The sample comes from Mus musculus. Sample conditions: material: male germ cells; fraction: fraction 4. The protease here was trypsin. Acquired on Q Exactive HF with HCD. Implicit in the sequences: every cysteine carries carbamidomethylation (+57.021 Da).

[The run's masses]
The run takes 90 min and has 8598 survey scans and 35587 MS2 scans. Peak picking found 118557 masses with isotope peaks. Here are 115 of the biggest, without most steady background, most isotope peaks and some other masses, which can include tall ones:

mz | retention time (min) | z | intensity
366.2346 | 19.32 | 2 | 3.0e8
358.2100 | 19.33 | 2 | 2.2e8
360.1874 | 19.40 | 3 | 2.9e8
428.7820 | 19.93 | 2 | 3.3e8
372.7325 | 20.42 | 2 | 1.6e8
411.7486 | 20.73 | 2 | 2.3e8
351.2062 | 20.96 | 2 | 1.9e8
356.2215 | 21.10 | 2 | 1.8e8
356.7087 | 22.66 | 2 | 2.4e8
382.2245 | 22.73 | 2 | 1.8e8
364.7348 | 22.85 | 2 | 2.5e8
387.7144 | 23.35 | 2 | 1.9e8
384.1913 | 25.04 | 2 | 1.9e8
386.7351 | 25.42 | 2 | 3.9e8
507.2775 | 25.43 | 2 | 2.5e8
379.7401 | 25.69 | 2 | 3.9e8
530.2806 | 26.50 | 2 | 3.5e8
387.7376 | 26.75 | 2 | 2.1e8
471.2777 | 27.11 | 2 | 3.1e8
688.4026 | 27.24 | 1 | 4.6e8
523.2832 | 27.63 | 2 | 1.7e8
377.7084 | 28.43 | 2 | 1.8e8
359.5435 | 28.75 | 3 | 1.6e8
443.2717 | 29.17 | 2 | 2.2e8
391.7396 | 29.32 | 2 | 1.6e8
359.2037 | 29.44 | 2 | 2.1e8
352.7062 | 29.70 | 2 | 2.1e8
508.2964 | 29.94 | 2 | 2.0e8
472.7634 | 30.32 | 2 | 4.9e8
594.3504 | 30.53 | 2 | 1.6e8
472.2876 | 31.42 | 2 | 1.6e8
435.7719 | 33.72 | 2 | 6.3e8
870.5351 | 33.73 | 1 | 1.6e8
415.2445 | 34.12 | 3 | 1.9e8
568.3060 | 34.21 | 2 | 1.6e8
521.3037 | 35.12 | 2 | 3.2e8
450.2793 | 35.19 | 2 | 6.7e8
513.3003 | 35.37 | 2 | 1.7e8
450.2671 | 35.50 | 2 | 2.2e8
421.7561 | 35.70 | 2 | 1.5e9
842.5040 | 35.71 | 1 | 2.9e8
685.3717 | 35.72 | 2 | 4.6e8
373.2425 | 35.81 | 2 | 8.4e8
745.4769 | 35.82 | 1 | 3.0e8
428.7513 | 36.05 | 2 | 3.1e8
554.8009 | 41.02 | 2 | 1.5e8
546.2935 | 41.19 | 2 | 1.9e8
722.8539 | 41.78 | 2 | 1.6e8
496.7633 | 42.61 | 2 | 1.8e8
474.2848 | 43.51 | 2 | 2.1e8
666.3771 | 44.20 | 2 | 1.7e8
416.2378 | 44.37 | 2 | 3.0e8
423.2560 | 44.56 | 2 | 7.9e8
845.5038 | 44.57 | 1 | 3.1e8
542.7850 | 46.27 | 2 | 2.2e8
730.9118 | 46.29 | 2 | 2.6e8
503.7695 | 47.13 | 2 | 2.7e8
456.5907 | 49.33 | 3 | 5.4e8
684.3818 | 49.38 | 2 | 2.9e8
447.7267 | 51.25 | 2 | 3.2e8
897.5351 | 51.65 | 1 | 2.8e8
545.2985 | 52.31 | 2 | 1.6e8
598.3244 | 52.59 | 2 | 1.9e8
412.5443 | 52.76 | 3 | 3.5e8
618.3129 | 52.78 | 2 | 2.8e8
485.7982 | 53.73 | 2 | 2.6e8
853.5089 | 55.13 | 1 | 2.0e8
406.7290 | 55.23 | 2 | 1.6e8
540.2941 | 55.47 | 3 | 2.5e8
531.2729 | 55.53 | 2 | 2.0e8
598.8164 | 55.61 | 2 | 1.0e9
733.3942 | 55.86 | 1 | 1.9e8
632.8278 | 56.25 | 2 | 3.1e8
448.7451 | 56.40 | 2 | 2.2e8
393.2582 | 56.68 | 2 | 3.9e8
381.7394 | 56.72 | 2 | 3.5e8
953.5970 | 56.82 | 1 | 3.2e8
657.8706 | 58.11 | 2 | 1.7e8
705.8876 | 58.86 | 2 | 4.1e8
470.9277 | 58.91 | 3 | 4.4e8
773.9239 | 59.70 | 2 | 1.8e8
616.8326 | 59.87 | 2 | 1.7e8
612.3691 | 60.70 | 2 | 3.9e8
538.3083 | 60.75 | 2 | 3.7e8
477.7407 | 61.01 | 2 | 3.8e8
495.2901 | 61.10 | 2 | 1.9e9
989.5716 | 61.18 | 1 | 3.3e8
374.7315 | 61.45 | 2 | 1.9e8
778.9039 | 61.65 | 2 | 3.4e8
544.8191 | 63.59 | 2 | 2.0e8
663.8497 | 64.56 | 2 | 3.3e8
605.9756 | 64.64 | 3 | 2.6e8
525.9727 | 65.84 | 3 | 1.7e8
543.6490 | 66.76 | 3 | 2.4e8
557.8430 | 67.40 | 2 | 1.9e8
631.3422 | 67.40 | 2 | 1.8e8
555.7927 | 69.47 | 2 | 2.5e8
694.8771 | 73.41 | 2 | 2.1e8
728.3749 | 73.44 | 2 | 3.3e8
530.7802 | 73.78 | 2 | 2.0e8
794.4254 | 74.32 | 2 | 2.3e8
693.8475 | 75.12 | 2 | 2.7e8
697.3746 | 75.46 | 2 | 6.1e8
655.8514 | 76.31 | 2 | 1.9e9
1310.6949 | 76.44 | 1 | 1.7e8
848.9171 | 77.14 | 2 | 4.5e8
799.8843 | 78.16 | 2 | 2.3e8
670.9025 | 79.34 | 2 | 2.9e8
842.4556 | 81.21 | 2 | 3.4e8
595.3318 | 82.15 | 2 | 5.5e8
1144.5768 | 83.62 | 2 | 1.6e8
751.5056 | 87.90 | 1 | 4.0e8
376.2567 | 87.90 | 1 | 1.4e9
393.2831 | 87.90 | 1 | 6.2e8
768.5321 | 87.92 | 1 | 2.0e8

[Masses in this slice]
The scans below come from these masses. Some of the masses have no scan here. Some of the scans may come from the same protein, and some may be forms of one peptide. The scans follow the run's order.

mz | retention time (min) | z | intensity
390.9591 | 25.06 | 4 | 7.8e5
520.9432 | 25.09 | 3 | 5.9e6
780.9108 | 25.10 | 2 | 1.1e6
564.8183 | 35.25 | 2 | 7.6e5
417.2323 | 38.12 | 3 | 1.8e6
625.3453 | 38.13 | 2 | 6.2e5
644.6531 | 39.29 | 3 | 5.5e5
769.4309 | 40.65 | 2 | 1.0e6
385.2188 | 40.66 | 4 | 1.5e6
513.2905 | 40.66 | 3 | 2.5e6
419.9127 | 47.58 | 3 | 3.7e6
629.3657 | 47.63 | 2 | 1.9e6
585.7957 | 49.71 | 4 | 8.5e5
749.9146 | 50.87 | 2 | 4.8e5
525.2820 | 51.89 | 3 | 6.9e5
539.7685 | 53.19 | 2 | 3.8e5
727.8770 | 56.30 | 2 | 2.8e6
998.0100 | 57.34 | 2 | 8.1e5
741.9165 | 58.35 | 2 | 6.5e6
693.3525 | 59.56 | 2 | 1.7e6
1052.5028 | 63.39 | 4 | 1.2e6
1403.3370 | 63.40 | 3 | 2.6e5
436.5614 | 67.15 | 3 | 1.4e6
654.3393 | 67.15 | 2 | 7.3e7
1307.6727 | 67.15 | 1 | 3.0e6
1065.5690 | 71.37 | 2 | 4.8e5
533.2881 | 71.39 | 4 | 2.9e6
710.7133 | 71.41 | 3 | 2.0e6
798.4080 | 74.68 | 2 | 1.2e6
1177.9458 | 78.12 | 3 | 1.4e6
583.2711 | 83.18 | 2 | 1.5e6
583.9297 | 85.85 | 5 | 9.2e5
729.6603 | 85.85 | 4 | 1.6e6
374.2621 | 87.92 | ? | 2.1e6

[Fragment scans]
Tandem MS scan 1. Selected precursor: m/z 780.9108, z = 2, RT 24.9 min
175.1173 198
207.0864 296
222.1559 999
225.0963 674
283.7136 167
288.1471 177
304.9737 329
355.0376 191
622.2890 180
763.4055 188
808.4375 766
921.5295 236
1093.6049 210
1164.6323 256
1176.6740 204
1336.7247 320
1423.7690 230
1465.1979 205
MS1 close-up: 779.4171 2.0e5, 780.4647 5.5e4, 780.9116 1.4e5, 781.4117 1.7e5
Interpreted peaks: 175.12 -> y1 +R, 808.44 -> y8, 921.53 -> y9 +L, 1093.60 -> y11 +TA, 1164.63 -> y12 +A, 1336.72 -> y14 +TA, 1423.77 -> y15 +S, 225.10 -> b2 +HS, 207.09 -> b2-H2O, 622.29 -> b7-H2O
Call: HSTAATALPLSHGAAR (90%)

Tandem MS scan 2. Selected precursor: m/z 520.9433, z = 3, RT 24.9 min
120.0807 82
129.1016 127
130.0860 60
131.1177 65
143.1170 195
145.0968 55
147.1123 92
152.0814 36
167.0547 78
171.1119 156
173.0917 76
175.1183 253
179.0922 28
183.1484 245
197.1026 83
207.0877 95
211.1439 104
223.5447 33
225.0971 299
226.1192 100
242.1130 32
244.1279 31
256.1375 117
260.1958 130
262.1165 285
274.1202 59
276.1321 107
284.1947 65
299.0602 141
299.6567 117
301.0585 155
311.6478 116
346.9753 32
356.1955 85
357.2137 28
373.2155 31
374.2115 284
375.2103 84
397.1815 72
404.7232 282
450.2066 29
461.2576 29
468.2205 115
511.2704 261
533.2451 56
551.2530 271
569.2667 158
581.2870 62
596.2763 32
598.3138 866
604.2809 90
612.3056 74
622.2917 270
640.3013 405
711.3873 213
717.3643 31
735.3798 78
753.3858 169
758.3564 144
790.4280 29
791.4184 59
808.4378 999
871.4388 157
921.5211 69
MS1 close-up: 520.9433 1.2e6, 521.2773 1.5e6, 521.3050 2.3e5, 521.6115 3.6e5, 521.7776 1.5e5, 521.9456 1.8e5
Same neutral mass as scan 1, at another charge and at about the same time. Recurring here: scan 1's b2, y1, y8 and y9.
Interpreted peaks: 175.12 -> y1 +R, 374.21 -> y4 +GAA, 511.27 -> y5 +H, 256.14 -> y5++, 299.66 -> y6++ +S, 711.39 -> y7 +L, 356.20 -> y7++, 808.44 -> y8 +P, 404.72 -> y8++, 921.52 -> y9 +L, 225.10 -> b2 +HS, 397.18 -> b4 +TA, 468.22 -> b5 +A, 569.27 -> b6 +T, 640.30 -> b7 +A, 753.39 -> b8 +L, 790.43 -> y8-H2O, 791.42 -> y8-NH3, 207.09 -> b2-H2O, 450.21 -> b5-H2O, 551.25 -> b6-H2O, 276.13 -> b6-H2O++, 622.29 -> b7-H2O, 311.65 -> b7-H2O++, 735.38 -> b8-H2O, 197.10 -> a2, 612.31 -> a7, 145.10 -> int TA-CO, 173.09 -> int TA, 183.15 -> int LP-CO, 211.14 -> int LP, 226.12 -> int TAA-H2O, 244.13 -> int TAA, 357.21 -> int ATAL
Call: HSTAATALPLSHGAAR (99%)

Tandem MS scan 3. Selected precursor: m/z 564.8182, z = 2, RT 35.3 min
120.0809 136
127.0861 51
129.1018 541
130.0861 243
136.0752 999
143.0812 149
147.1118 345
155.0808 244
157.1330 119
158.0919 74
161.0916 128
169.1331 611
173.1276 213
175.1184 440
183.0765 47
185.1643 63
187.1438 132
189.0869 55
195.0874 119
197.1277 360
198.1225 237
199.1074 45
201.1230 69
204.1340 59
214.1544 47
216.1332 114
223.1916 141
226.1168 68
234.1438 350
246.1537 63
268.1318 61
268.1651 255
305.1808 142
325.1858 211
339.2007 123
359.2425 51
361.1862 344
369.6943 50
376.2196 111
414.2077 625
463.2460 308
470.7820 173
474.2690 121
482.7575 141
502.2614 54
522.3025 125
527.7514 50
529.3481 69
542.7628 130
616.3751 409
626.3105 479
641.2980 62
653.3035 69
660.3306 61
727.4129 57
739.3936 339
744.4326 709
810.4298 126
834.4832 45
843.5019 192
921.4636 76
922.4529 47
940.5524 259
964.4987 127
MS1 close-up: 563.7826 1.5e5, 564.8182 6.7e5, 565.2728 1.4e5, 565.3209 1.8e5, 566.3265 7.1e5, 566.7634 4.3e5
Interpreted peaks: 175.12 -> y1 +R, 246.15 -> y2 +A, 359.24 -> y3 +L, 529.35 -> y5 +AV, 616.38 -> y6 +S, 744.43 -> y7 +Q, 843.50 -> y8 +V, 940.55 -> y9 +P, 470.78 -> y9++, 189.09 -> b2 +ST, 158.09 -> y1-NH3, 727.41 -> y7-NH3, 268.13 -> b3-H2O, 161.09 -> a2, 325.19 -> int PVQ
Call: STPVQSAVLAR (99%)

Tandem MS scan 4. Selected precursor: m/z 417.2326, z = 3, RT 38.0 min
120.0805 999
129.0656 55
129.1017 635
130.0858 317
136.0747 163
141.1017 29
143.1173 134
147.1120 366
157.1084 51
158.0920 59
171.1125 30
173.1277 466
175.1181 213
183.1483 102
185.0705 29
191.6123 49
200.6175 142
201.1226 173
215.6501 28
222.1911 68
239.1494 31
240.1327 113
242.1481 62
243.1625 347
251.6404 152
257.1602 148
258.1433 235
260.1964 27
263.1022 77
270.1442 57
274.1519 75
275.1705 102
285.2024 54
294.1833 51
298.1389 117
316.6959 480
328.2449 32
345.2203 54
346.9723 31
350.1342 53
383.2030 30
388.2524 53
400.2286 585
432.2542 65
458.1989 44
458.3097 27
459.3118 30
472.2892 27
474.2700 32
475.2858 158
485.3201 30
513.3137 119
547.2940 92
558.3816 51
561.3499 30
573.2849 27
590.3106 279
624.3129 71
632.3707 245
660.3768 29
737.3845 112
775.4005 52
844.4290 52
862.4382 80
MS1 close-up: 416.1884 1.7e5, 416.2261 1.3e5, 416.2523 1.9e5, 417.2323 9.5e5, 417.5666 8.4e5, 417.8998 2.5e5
Interpreted peaks: 147.11 -> y1 +K, 275.17 -> y2 +Q, 388.25 -> y3 +L, 475.29 -> y4 +S, 590.31 -> y5 +D, 737.38 -> y6 +F, 547.29 -> y9++ +KDI, 285.20 -> b2 +RK, 400.23 -> b3 +D, 200.62 -> b3++, 513.31 -> b4 +I, 257.16 -> b4++, 660.38 -> b5 +F, 775.40 -> b6 +D, 862.44 -> b7 +S, 129.10 -> y1-H2O, 130.09 -> y1-NH3, 258.14 -> y2-NH3, 573.28 -> y5-NH3, 383.20 -> b3-NH3, 191.61 -> b3-H2O++, 844.43 -> b7-H2O, 485.32 -> a4, 173.13 -> int SL-CO, 201.12 -> int SL, 242.15 -> int LQ, 263.10 -> int FD, 350.13 -> int FDS, 120.08 -> immonium F
Call: RKDIFDSLQK (99%)

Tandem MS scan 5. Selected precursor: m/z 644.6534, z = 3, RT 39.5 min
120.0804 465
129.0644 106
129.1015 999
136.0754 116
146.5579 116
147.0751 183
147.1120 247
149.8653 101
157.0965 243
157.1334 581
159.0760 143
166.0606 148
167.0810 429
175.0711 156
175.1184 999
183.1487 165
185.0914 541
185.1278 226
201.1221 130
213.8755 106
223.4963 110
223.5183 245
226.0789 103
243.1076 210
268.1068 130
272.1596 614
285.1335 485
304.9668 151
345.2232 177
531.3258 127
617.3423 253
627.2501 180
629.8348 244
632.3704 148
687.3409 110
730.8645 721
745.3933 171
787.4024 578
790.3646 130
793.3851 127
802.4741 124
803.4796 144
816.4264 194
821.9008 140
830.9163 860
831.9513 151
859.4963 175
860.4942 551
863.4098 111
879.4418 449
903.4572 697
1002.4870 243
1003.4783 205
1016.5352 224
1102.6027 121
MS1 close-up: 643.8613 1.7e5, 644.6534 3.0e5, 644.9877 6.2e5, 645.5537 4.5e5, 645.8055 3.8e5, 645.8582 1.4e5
Interpreted peaks: 175.12 -> y1 +R, 629.83 -> y11++, 687.34 -> y12++ +D, 730.86 -> y13++ +S, 787.40 -> y14++ +L, 830.92 -> y15++ +S, 175.07 -> b2 +SS, 147.08 -> a2, 136.08 -> immonium Y
Call: SSPSLSDSYSHLSGRPVR (90%)
Looks chimeric with: SAILSAQSAANVR, 2+, precursor 644.35. Ions: 159.08 -> b2, 272.16 -> b3, 745.39 -> y7, 816.43 -> y8, 903.46 -> y9

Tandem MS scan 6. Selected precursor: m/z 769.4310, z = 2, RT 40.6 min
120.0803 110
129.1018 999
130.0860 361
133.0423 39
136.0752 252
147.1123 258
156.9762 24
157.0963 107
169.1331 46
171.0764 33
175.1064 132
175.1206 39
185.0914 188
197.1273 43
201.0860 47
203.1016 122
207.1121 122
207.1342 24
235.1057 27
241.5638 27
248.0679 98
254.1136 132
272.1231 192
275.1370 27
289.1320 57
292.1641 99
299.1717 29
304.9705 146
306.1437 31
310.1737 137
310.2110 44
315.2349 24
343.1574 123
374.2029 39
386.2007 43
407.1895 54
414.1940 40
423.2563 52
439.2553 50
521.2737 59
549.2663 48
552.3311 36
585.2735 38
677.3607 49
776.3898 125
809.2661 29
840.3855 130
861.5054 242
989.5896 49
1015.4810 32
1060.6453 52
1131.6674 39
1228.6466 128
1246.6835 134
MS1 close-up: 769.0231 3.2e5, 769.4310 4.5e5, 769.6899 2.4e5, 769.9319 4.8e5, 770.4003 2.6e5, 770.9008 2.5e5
Interpreted peaks: 147.11 -> y1 +K, 310.17 -> y2 +Y, 423.26 -> y3 +L, 861.51 -> y7, 989.59 -> y8 +K, 1060.65 -> y9 +A, 1131.67 -> y10 +A, 1246.68 -> y11 +D, 292.16 -> b2 +YK, 407.19 -> b3 +D, 549.27 -> b5 +AA, 677.36 -> b6 +K, 129.10 -> y1-H2O, 130.09 -> y1-NH3, 275.14 -> b2-NH3, 310.21 -> int PVI, 386.20 -> int KDAA, 439.26 -> int PVIE, 136.08 -> immonium Y
Call: YKDAAKPVIELYK (99%)

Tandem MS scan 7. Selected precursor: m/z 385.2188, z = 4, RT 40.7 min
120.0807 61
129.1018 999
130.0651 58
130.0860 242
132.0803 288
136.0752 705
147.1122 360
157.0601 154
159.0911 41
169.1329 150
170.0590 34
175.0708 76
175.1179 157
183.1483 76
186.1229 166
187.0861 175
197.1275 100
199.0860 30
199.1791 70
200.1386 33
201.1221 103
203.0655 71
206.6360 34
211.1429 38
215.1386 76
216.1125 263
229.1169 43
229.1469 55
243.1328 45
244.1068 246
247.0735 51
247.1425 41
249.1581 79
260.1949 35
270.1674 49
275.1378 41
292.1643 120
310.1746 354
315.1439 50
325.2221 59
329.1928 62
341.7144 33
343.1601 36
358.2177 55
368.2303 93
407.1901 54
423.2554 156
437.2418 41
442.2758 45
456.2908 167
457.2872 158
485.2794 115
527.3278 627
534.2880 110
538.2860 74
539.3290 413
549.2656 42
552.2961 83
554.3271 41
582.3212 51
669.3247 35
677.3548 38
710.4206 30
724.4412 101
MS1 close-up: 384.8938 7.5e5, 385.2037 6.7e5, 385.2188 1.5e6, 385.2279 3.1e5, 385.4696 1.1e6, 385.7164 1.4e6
The same neutral mass as scan 6, at another charge and at about the same time. Recurring here: that scan's b2, b3, b5, b6, y1, y2 and y3.
Interpreted peaks: 147.11 -> y1 +K, 310.17 -> y2 +Y, 423.26 -> y3 +L, 552.30 -> y4 +E, 292.16 -> b2 +YK, 407.19 -> b3 +D, 549.27 -> b5 +AA, 275.14 -> b5++, 677.35 -> b6 +K, 437.24 -> b8++ +PV, 129.10 -> y1-H2O, 130.09 -> y1-NH3, 534.29 -> y4-H2O, 485.28 -> b9-NH3++, 325.22 -> int KPV, 368.23 -> int AAKP, 136.08 -> immonium Y
Call: YKDAAKPVIELYK (99%)
Looks chimeric with: SDLLGKPLGPR, 3+, precursor 384.89. Ions: 175.12 -> y1, 203.07 -> b2, 329.19 -> y3, 442.28 -> y4, 539.33 -> y5, 724.44 -> y7

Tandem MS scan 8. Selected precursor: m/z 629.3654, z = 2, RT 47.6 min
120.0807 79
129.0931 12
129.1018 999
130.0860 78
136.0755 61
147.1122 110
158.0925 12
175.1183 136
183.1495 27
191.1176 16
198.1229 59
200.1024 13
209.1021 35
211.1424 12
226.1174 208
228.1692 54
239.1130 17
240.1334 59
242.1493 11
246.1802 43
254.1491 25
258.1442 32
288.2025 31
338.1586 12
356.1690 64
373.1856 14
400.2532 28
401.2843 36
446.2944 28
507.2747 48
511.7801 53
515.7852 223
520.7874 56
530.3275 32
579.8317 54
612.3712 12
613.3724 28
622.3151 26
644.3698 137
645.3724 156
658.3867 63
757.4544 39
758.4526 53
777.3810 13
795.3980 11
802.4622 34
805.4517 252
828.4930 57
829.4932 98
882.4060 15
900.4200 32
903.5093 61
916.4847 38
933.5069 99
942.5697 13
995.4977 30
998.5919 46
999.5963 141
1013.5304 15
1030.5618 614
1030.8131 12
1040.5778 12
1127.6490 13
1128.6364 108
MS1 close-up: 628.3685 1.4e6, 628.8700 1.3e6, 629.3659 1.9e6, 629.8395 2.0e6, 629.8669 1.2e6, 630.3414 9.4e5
Interpreted peaks: 175.12 -> y1 +R, 288.20 -> y2 +L, 401.28 -> y3 +I, 530.33 -> y4 +E, 658.39 -> y5 +Q, 805.45 -> y6 +F, 933.51 -> y7 +Q, 1030.56 -> y8 +P, 515.79 -> y8++, 579.83 -> y9++ +K, 228.17 -> b2 +VK, 158.09 -> y1-NH3, 916.48 -> y7-NH3, 1013.53 -> y8-NH3, 507.27 -> y8-NH3++, 211.14 -> b2-NH3, 373.19 -> int PQF, 120.08 -> immonium F
Call: VKPQFQEILR (99%)
Looks chimeric with: FAHTNIESLVK, 2+, precursor 629.84. Ions: 147.11 -> y1, 246.18 -> y2, 356.17 -> b3, 446.29 -> y4, 802.46 -> y7, 900.42 -> b8, 903.51 -> y8

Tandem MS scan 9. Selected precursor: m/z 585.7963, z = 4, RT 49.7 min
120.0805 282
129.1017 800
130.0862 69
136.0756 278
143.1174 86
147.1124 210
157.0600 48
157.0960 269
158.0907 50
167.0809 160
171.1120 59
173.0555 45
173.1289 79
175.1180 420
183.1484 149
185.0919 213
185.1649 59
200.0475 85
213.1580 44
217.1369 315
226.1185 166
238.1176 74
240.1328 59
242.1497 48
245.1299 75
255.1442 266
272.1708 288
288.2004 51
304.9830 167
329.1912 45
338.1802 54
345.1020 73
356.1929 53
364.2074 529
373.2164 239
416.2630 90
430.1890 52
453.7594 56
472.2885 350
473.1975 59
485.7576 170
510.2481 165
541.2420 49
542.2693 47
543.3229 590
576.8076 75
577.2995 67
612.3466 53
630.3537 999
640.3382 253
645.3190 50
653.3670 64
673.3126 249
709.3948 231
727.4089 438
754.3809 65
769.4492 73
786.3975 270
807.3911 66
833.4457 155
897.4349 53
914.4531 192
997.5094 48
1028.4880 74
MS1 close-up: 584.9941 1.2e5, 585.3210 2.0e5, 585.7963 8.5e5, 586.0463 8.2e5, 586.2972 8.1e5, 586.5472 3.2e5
Interpreted peaks: 175.12 -> y1 +R, 272.17 -> y2 +P, 373.22 -> y3 +T, 472.29 -> y4 +V, 543.32 -> y5 +A, 630.35 -> y6 +S, 727.41 -> y7 +P, 364.21 -> y7++, 245.13 -> b2 +ML, 510.25 -> b4 +QH, 673.31 -> b5 +Y, 786.40 -> b6 +L, 914.45 -> b7 +Q, 1028.49 -> b8 +N, 807.39 -> b14++, 158.09 -> y1-NH3, 255.14 -> y2-NH3, 356.19 -> y3-NH3, 612.35 -> y6-H2O, 709.39 -> y7-H2O, 897.43 -> b7-NH3, 217.14 -> a2, 645.32 -> a5, 143.12 -> int GL-CO, 157.10 -> int PS-CO, 167.08 -> int PS-H2O, 171.11 -> int GL, 173.06 -> int N[Deamidated]G, 185.09 -> int PS, 242.15 -> int LQ, 345.10 -> int N[Deamidated]GDG, 542.27 -> int LQHY, 136.08 -> immonium Y
Call: MLQHYLQNKN[Deamidated]GDGLPSAVTPR (85%); else something else (15%)

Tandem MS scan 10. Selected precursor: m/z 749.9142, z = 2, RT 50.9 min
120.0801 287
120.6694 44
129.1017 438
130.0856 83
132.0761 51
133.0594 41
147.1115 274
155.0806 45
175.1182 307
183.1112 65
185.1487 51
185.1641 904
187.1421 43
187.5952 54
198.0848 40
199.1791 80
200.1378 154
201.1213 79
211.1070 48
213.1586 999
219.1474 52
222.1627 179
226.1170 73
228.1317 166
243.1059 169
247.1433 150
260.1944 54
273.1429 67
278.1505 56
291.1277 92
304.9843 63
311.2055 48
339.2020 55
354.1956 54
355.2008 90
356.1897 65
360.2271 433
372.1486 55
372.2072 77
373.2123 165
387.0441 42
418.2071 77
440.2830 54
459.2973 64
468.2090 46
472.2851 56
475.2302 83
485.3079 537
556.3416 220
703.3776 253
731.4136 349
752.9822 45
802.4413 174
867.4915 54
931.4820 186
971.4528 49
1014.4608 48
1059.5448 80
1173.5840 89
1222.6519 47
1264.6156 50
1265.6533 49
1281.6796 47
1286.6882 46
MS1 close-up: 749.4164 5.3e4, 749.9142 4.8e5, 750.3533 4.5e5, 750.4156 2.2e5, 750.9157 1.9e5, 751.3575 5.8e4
Interpreted peaks: 147.11 -> y1 +K, 260.19 -> y2 +I, 485.31 -> y5 +PGA, 556.34 -> y6 +A, 703.38 -> y7 +M[Oxidation], 802.44 -> y8 +V, 931.48 -> y9 +E, 1059.54 -> y10 +Q, 1173.58 -> y11 +N, 213.16 -> b2 +IV, 440.28 -> b4 +LN, 129.10 -> y1-H2O, 130.09 -> y1-NH3, 867.49 -> y9-CH4SO, 185.16 -> a2, 155.08 -> int PG, 200.14 -> int LN-CO, 226.12 -> int APG, 228.13 -> int LN, 243.11 -> int NQ, 339.20 -> int PGAI, 356.19 -> int LNQ, 372.15 -> int NQE
Call: IVLNQEVM[Oxidation]APGAIK (99%)

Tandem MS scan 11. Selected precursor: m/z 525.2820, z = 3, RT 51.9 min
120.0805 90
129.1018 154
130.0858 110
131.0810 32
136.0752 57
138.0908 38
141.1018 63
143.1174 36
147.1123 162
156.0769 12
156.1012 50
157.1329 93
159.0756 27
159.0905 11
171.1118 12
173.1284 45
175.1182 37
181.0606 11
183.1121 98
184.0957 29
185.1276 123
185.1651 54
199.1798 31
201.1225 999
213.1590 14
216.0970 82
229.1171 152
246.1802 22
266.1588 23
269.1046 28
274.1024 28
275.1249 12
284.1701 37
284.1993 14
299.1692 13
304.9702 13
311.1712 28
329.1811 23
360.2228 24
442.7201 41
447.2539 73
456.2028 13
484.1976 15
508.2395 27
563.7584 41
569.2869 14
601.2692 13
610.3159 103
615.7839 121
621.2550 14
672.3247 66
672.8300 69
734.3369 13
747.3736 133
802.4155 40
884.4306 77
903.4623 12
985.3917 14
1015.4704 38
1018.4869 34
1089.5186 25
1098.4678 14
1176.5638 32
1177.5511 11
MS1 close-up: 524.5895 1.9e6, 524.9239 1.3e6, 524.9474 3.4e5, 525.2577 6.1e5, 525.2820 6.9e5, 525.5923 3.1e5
Interpreted peaks: 147.11 -> y1 +K, 284.17 -> y2 +H, 802.42 -> y7, 903.46 -> y8 +T, 1018.49 -> y9 +D, 1089.52 -> y10 +A, 1176.56 -> y11 +S, 185.13 -> b2 +LA, 284.20 -> b3 +V, 129.10 -> y1-H2O, 130.09 -> y1-NH3, 266.16 -> y2-H2O, 157.13 -> a2, 120.08 -> immonium F
Call: LAVLSADTGFQSVHK picked at isotope +1 (99%)

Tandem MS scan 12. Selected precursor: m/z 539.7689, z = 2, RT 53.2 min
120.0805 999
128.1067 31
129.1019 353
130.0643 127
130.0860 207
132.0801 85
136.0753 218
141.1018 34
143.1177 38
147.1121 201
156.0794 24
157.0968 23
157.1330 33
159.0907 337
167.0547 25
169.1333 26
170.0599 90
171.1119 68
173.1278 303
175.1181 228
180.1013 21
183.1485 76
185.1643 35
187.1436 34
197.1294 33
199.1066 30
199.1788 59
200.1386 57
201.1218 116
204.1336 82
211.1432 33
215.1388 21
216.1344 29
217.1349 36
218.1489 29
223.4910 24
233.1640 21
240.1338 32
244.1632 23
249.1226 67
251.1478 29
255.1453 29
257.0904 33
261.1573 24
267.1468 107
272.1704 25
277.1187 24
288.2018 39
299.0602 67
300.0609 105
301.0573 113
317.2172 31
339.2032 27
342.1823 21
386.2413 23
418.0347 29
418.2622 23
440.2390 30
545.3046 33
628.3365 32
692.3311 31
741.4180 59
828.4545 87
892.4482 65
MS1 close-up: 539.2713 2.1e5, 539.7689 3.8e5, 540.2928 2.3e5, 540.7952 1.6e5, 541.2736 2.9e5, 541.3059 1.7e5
Interpreted peaks: 175.12 -> y1 +R, 288.20 -> y2 +I, 545.30 -> y4 +EQ, 692.33 -> y5 +M[Oxidation], 892.45 -> y7 +SL, 628.34 -> y5-CH4SO, 741.42 -> y6-CH4SO, 828.45 -> y7-CH4SO, 159.09 -> immonium W
Call: WSLM[Oxidation]EQIR (90%)

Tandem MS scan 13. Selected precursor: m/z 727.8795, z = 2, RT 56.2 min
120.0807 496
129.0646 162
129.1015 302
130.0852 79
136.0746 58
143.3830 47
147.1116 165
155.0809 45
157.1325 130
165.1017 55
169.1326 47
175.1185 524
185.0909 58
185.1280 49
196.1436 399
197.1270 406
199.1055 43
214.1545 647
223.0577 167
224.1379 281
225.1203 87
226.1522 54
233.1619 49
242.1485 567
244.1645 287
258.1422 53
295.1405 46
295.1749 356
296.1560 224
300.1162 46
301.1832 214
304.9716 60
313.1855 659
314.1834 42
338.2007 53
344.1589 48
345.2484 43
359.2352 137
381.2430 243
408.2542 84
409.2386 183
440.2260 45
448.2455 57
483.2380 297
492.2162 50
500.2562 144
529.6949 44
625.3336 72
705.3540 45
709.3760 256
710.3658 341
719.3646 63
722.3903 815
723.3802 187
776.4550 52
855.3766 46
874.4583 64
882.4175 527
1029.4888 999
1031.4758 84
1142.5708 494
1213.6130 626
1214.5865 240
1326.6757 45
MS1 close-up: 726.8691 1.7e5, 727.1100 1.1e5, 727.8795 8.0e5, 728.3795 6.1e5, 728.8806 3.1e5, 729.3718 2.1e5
Interpreted peaks: 175.12 -> y1 +R, 359.24 -> y3 +AL, 625.33 -> y5 +HE, 722.39 -> y6 +P, 882.42 -> y7 +C, 1029.49 -> y8 +F, 1142.57 -> y9 +I, 1213.61 -> y10 +A, 1326.68 -> y11 +L, 242.15 -> b2 +QL, 313.19 -> b3 +A, 705.35 -> y6-NH3, 224.14 -> b2-H2O, 225.12 -> b2-NH3, 295.17 -> b3-H2O, 296.16 -> b3-NH3, 408.25 -> b4-H2O, 409.24 -> b4-NH3, 214.15 -> a2, 719.36 -> prec-NH3++, 157.13 -> int LA-CO, 185.13 -> int LA, 120.08 -> immonium F
Call: QLAIFCPHEALR (99%)

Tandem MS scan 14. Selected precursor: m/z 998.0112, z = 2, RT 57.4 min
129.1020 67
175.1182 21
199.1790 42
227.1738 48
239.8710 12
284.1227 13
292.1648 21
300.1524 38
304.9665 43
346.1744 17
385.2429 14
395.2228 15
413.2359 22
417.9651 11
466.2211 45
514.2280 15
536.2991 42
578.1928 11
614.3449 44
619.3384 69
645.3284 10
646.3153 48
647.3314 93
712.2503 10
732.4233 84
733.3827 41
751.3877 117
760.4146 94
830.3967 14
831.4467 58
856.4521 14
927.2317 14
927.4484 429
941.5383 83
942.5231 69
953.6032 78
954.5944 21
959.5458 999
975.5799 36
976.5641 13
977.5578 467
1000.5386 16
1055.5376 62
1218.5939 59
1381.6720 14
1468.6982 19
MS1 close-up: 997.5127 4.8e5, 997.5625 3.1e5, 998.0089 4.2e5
Interpreted peaks: 175.12 -> y1 +R, 646.32 -> y6, 830.40 -> y8 +PS, 927.45 -> y9 +P, 1055.54 -> y10 +K, 1218.59 -> y11 +Y, 1381.67 -> y12 +Y, 1468.70 -> y13 +S, 227.17 -> b2 +LL, 413.24 -> b4 +EG, 395.22 -> b4-H2O, 199.18 -> a2, 385.24 -> a4, 300.15 -> int LEG
Call: LLEGLSYYKPPSPSSAER picked at isotope +1 (99%)

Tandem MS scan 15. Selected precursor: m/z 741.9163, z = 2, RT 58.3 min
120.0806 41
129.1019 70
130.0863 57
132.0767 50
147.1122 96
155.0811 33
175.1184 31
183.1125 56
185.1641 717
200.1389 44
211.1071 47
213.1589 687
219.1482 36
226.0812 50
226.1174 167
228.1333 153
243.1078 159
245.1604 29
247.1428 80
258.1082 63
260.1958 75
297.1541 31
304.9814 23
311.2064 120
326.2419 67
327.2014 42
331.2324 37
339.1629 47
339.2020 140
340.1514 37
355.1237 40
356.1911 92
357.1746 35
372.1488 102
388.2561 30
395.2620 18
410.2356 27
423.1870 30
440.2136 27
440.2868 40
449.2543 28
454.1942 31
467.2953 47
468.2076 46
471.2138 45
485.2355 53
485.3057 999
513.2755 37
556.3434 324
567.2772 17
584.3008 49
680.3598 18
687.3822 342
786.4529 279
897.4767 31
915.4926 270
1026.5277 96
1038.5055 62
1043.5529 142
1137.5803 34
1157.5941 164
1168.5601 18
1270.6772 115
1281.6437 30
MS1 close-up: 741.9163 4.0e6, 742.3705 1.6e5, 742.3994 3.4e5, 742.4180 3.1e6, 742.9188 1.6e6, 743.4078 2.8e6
Against scan 10, this peptide measures about 16.00 Da lighter. Recurring here: that scan's b2, b4, y1, y2, y5 and y6. Moved by the same mass: that scan's y7 to 687.38, y8 to 786.45, y9 to 915.49, y10 to 1043.55, y11 to 1157.59.
Interpreted peaks: 147.11 -> y1 +K, 260.20 -> y2 +I, 331.23 -> y3 +A, 388.26 -> y4 +G, 485.31 -> y5 +P, 556.34 -> y6 +A, 687.38 -> y7 +M, 786.45 -> y8 +V, 915.49 -> y9 +E, 1043.55 -> y10 +Q, 1157.59 -> y11 +N, 1270.68 -> y12 +L, 213.16 -> b2 +IV, 326.24 -> b3 +L, 440.29 -> b4 +N, 129.10 -> y1-H2O, 130.09 -> y1-NH3, 897.48 -> y9-H2O, 1026.53 -> y10-NH3, 513.28 -> y10-H2O++, 680.36 -> b6-NH3, 185.16 -> a2, 155.08 -> int PG, 200.14 -> int LN-CO, 226.12 -> int APG, 228.13 -> int LN, 243.11 -> int NQ, 258.11 -> int QE, 297.15 -> int APGA, 327.20 -> int VLN, 339.16 -> int QEV-H2O, 339.20 -> int PGAI, 356.19 -> int LNQ, 357.17 -> int QEV, 372.15 -> int NQE, 485.24 -> int LNQE
Call: IVLNQEVMAPGAIK (99%)

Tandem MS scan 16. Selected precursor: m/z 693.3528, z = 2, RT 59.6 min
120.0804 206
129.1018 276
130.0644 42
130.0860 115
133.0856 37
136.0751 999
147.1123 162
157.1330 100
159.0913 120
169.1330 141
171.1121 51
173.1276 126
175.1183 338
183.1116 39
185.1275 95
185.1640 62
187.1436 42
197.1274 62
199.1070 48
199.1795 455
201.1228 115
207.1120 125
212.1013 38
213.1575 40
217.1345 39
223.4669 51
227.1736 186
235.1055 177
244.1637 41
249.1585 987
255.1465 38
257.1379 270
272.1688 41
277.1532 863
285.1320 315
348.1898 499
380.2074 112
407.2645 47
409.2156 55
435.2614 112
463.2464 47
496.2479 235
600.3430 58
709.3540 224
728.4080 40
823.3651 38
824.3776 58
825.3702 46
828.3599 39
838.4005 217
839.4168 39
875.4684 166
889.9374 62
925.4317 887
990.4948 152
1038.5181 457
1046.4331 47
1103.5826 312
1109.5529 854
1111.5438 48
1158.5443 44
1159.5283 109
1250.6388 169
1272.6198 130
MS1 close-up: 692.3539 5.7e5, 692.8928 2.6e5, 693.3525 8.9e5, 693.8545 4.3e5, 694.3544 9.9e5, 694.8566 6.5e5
Interpreted peaks: 175.12 -> y1 +R, 409.22 -> y3 +SF, 496.25 -> y4 +S, 709.35 -> y6 +NV, 838.40 -> y7 +E, 925.43 -> y8 +S, 1038.52 -> y9 +L, 1109.55 -> y10 +A, 1272.62 -> y11 +Y, 277.15 -> b2 +IY, 348.19 -> b3 +A, 249.16 -> a2, 157.13 -> int AL-CO, 173.13 -> int LS-CO, 183.11 -> int LS-H2O, 185.13 -> int AL, 201.12 -> int LS, 207.11 -> int YA-CO, 235.11 -> int YA, 120.08 -> immonium F, 136.08 -> immonium Y
Call: IYALSENVSSFR (99%)

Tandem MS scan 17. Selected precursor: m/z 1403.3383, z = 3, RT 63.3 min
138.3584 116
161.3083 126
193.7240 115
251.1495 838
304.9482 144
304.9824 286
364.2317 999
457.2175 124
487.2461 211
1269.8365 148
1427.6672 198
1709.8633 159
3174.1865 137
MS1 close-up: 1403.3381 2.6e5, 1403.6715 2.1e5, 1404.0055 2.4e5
Interpreted peaks: 487.25 -> y4, 1427.67 -> y13, 251.15 -> b2 +IH, 364.23 -> b3 +L
Call: IHLLPDLLQQSHSSSTSSTSSSPSSSQPTPTMSPQTPQDK picked at isotope +1 (60%); else something else (40%)

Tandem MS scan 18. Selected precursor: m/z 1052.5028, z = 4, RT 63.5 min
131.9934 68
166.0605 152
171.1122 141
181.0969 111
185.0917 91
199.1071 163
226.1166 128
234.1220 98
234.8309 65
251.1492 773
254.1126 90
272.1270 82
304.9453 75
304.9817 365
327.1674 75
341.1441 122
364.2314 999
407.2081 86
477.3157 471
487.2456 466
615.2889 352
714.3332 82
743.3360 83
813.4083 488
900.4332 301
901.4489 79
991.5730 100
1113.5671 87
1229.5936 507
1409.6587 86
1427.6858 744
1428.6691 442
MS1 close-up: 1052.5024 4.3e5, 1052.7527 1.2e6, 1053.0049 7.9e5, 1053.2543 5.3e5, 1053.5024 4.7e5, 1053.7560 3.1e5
Interpreted peaks: 487.25 -> y4, 813.41 -> y7 +PQT, 407.21 -> y7++, 900.43 -> y8 +S, 1229.59 -> y11 +PTM, 615.29 -> y11++, 1427.69 -> y13 +PT, 714.33 -> y13++, 251.15 -> b2 +IH, 364.23 -> b3 +L, 477.32 -> b4 +L, 1409.66 -> y13-H2O, 171.11 -> int PT-CO, 181.10 -> int PT-H2O, 185.09 -> int SP, 199.11 -> int PT, 226.12 -> int QP, 327.17 -> int QPT, 341.14 -> int PQD
Call: IHLLPDLLQQSHSSSTSSTSSSPSSSQPTPTMSPQTPQDK (60%); else something else (40%)

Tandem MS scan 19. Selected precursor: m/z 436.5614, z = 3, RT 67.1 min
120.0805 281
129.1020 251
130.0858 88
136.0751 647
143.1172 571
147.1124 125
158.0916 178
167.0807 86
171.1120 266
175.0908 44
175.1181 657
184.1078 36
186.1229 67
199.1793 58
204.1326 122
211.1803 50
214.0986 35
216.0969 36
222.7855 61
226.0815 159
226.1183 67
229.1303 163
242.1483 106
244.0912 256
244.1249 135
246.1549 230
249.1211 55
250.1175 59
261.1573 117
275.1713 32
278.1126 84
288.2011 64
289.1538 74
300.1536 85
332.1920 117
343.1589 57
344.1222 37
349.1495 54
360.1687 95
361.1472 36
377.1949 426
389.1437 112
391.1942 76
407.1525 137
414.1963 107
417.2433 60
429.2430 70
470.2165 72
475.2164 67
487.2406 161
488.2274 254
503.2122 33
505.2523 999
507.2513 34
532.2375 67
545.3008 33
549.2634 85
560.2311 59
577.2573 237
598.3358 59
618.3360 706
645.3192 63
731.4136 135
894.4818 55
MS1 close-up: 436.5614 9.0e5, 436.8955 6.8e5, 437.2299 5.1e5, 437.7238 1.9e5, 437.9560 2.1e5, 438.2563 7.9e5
Interpreted peaks: 175.12 -> y1 +R, 246.15 -> y2 +A, 377.19 -> y3 +M, 505.25 -> y4 +Q, 618.34 -> y5 +I, 731.41 -> y6 +L, 894.48 -> y7 +Y, 171.11 -> b2 +AV, 300.15 -> b3 +E, 414.20 -> b4 +N, 577.26 -> b5 +Y, 158.09 -> y1-NH3, 229.13 -> y2-NH3, 360.17 -> y3-NH3, 487.24 -> y4-H2O, 488.23 -> y4-NH3, 560.23 -> b5-NH3, 143.12 -> a2, 549.26 -> a5, 216.10 -> int EN-CO, 226.08 -> int EN-H2O, 242.15 -> int IQ, 244.09 -> int EN, 250.12 -> int NY-CO, 278.11 -> int NY, 343.16 -> int VEN, 389.14 -> int ENY-H2O, 391.19 -> int NYL, 407.15 -> int ENY, 136.08 -> immonium Y
Call: AVENYLIQMAR (99%)

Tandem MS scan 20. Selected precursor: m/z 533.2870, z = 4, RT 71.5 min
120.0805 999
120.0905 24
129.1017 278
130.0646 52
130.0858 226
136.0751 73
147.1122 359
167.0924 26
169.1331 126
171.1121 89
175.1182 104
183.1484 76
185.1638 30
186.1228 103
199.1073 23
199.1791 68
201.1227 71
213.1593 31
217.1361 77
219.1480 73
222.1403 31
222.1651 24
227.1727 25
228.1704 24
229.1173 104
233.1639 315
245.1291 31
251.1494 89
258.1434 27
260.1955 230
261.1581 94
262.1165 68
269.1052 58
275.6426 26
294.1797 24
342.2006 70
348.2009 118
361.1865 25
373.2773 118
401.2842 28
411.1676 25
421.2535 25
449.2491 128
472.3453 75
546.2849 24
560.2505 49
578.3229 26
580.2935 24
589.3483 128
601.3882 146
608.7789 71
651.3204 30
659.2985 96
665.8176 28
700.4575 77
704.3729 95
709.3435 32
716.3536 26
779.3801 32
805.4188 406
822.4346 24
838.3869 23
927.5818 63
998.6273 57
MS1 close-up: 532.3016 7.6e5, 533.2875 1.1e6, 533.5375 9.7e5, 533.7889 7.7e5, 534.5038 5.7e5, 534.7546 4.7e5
Interpreted peaks: 147.11 -> y1 +K, 260.20 -> y2 +L, 373.28 -> y3 +L, 472.35 -> y4 +V, 601.39 -> y5 +E, 700.46 -> y6 +V, 927.58 -> y8 +NI, 998.63 -> y9 +A, 199.11 -> b2 +TP, 449.25 -> b4 +LH, 580.29 -> b5 +M, 651.32 -> b6 +A, 659.30 -> b13++, 129.10 -> y1-H2O, 130.09 -> y1-NH3, 294.18 -> b3-H2O, 171.11 -> a2, 421.25 -> a4, 342.20 -> int IVE, 348.20 -> int PLH
Call: TPLHMAASEGHANIVEVLLK (99%)
Looks chimeric with: FLTDGMLLR, 2+, precursor 533.29. Ions: 175.12 -> y1, 261.16 -> b2, 401.28 -> y3, 589.35 -> y5, 704.37 -> y6, 805.42 -> y7

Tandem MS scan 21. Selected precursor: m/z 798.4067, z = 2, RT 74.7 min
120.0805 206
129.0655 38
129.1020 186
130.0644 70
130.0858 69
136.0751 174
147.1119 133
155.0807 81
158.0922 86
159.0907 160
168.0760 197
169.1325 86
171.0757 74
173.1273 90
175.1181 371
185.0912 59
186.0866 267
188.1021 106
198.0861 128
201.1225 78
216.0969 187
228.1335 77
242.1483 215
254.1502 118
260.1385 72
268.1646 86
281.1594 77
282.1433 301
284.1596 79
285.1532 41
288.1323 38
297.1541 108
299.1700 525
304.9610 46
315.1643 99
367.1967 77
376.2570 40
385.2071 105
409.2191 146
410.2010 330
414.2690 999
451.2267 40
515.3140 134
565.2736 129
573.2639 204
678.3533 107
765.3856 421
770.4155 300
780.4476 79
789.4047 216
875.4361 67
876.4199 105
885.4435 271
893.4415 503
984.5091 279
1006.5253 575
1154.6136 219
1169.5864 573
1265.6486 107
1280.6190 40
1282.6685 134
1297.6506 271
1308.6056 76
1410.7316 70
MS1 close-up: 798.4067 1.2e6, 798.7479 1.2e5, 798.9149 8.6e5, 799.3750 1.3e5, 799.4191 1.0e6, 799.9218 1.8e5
Interpreted peaks: 175.12 -> y1 +R, 451.23 -> y3 +FE, 565.27 -> y4 +N, 678.35 -> y5 +L, 765.39 -> y6 +S, 893.44 -> y7 +Q, 1006.53 -> y8 +L, 1169.59 -> y9 +Y, 1297.65 -> y10 +Q, 1410.73 -> y11 +L, 186.09 -> b2 +QG, 299.17 -> b3 +L, 875.44 -> y7-H2O, 876.42 -> y7-NH3, 1280.62 -> y10-NH3, 168.08 -> b2-H2O, 281.16 -> b3-H2O, 282.14 -> b3-NH3, 409.22 -> b4-H2O, 410.20 -> b4-NH3, 573.26 -> b5-NH3, 158.09 -> a2, 789.40 -> prec-H2O++, 173.13 -> int SL-CO, 188.10 -> int QS-CO, 198.09 -> int QS-H2O, 201.12 -> int SL, 216.10 -> int QS, 228.13 -> int LN, 242.15 -> int LQ, 297.15 -> int SLN-H2O, 315.16 -> int SLN, 120.08 -> immonium F, 136.08 -> immonium Y
Call: QGLQYLQSLNFER (99%)

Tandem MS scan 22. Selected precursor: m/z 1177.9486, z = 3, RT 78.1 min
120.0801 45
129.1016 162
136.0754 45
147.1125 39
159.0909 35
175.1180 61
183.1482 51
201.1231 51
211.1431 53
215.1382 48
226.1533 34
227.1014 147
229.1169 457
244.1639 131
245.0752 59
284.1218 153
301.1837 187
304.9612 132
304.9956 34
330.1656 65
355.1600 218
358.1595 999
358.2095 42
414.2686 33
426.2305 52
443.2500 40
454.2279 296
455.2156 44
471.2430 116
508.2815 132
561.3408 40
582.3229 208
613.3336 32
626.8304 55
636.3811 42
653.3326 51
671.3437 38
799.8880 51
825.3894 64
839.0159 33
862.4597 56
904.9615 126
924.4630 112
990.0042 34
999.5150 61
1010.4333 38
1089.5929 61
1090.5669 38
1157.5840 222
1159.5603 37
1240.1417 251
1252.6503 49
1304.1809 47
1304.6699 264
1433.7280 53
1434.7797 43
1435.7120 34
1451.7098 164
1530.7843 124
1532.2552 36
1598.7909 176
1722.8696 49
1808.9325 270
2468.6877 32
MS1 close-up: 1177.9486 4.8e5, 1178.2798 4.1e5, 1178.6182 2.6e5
Interpreted peaks: 147.11 -> y1 +K, 244.16 -> y2 +P, 301.18 -> y3 +G, 414.27 -> y4 +L, 561.34 -> y5 +F, 862.46 -> y8 +ETA, 999.52 -> y9 +H, 1157.58 -> y11 +GT, 1304.67 -> y12 +F, 1451.71 -> y13 +F, 1598.79 -> y14 +F, 799.89 -> y14++, 1808.93 -> y16 +PI, 904.96 -> y16++, 1240.14 -> y22++, 1304.18 -> y23++ +K, 1530.78 -> y28++, 229.12 -> b2 +ID, 358.16 -> b3 +E, 471.24 -> b4 +L, 825.39 -> b8, 924.46 -> b9 +V, 1722.87 -> b16, 129.10 -> y1-H2O, 226.15 -> y2-H2O, 358.21 -> y7-H2O++, 1433.73 -> y13-H2O, 201.12 -> a2, 330.17 -> a3, 443.25 -> a4, 183.15 -> int LP-CO, 211.14 -> int LP, 227.10 -> int PE, 245.08 -> int DE, 284.12 -> int PEG, 355.16 -> int PEGA, 454.23 -> int PEGAV, 508.28 -> int PPANK, 582.32 -> int PEGAVK, 671.34 -> int PPANKY, 120.08 -> immonium F, 136.08 -> immonium Y
Call: IDELPEGAVKPPANKYPIFFFGTHETAFLGPK picked at isotope +1 (99%)

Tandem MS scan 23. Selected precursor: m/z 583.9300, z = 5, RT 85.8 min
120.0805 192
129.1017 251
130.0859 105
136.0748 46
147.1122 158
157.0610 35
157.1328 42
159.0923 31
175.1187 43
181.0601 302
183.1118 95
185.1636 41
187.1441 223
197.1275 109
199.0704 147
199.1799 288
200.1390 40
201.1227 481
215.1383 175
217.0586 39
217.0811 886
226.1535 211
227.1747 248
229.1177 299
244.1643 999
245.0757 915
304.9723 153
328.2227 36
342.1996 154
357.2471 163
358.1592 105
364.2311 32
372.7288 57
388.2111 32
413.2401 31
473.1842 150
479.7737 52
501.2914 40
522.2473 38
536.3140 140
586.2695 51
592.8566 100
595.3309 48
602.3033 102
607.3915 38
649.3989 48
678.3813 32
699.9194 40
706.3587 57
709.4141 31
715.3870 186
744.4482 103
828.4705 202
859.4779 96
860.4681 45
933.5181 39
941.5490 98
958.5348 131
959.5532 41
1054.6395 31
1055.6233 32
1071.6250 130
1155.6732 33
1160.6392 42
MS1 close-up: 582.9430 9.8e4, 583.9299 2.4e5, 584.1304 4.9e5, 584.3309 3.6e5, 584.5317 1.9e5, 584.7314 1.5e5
Interpreted peaks: 147.11 -> y1 +K, 244.16 -> y2 +P, 357.25 -> y3 +L, 607.39 -> y5 +HI, 744.45 -> y6 +H, 372.73 -> y6++, 859.48 -> y7 +D, 958.53 -> y8 +V, 479.77 -> y8++, 1071.63 -> y9 +L, 536.31 -> y9++, 592.86 -> y10++ +I, 649.40 -> y11++ +L, 699.92 -> y12++ +T, 245.08 -> b2 +DE, 358.16 -> b3 +I, 473.18 -> b4 +D, 586.27 -> b5 +L, 129.10 -> y1-H2O, 130.09 -> y1-NH3, 226.15 -> y2-H2O, 217.08 -> a2, 187.14 -> int LT-CO, 197.13 -> int LT-H2O, 199.18 -> int LL-CO, 201.12 -> int ID-CO, 215.14 -> int LT, 227.17 -> int LL, 229.12 -> int ID, 328.22 -> int LTL, 342.20 -> int IDL, 364.23 -> int HIL, 413.24 -> int DLLA, 501.29 -> int HHIL
Call: DEIDLLALHQAGQLTLILVDHHILPK (99%)

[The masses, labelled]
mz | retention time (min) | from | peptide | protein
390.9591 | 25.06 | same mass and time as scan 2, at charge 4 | HSTAATALPLSHGAAR | Gigyf1
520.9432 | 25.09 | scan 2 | HSTAATALPLSHGAAR | Gigyf1
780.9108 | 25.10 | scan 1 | HSTAATALPLSHGAAR | Gigyf1
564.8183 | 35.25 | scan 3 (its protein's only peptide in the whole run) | STPVQSAVLAR | Zmym6 (rests on one peptide)
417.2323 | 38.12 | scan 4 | RKDIFDSLQK | Prune1
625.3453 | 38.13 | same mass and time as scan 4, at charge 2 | RKDIFDSLQK | Prune1
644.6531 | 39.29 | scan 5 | SSPSLSDSYSHLSGRPVR | Gigyf1
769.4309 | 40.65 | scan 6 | YKDAAKPVIELYK | Ak4
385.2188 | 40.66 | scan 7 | YKDAAKPVIELYK | Ak4
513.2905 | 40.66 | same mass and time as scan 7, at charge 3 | YKDAAKPVIELYK | Ak4
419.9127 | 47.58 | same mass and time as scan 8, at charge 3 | VKPQFQEILR | Relch
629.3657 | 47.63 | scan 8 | VKPQFQEILR | Relch
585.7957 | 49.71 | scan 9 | MLQHYLQNKN[Deamidated]GDGLPSAVTPR | Nup188
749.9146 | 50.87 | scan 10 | IVLNQEVM[Oxidation]APGAIK | Cyp11a1
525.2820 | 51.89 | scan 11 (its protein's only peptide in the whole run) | LAVLSADTGFQSVHK picked at isotope +1 | Zmym6 (rests on one peptide)
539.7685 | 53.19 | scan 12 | WSLM[Oxidation]EQIR | Relch
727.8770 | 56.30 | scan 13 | QLAIFCPHEALR | Prune1
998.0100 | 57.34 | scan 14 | LLEGLSYYKPPSPSSAER picked at isotope +1 | Nup188
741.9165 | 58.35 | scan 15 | IVLNQEVMAPGAIK | Cyp11a1
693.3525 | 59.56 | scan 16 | IYALSENVSSFR | Uvrag
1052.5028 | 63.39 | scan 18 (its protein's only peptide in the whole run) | IHLLPDLLQQSHSSSTSSTSSSPSSSQPTPTMSPQTPQDK (uncertain) | non-specific serine/threonine protein kinase (Q6ZQ68), if the peptide is right (rests on one peptide)
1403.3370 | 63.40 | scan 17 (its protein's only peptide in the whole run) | IHLLPDLLQQSHSSSTSSTSSSPSSSQPTPTMSPQTPQDK picked at isotope +1 (uncertain) | non-specific serine/threonine protein kinase (Q6ZQ68), if the peptide is right (rests on one peptide)
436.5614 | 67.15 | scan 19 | AVENYLIQMAR | Pdcd5
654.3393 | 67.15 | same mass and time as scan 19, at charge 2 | AVENYLIQMAR | Pdcd5
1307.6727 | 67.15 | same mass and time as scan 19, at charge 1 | AVENYLIQMAR | Pdcd5
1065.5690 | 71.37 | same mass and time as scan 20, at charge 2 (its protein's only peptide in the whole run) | TPLHMAASEGHANIVEVLLK | Gabpb1 (rests on one peptide)
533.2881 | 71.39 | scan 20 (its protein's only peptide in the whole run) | TPLHMAASEGHANIVEVLLK | Gabpb1 (rests on one peptide)
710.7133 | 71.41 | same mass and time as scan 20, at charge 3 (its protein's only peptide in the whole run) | TPLHMAASEGHANIVEVLLK | Gabpb1 (rests on one peptide)
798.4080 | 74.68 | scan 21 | QGLQYLQSLNFER | Rrn3
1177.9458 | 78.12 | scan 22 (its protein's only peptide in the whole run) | IDELPEGAVKPPANKYPIFFFGTHETAFLGPK picked at isotope +1 | Hdgfl3 (rests on one peptide)
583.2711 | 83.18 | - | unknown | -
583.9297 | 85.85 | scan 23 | DEIDLLALHQAGQLTLILVDHHILPK | Prune1
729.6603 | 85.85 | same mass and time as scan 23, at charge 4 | DEIDLLALHQAGQLTLILVDHHILPK | Prune1
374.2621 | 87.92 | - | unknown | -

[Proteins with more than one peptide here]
- Scans 1, 2 and 5: 2 peptides of GRB10-interacting GYF protein 1 (Gigyf1, Q99MR1). These scans cover residues 462-477 and 863-880 of its 1044 residues.
- Scans 3 and 11: 2 peptides of Zinc finger, MYM-type 6 (Zmym6, Q8BS54). These scans cover residues 298-308 and 1159-1173 of its 1249 residues.
- Scans 4, 13 and 23: 3 peptides of Exopolyphosphatase PRUNE1 (Prune1, Q8BIW1). These scans cover residues 87-112, 211-220 and 298-309 of its 454 residues.
- Scans 8 and 12: 2 peptides of RAB11-binding protein RELCH (Relch, Q148V7). These scans cover residues 374-381 and 878-887 of its 1216 residues.
- Scans 9 and 14: 2 peptides of Nucleoporin NUP188 (Nup188, Q6ZQH8). These scans cover residues 43-60 and 1497-1517 of its 1759 residues.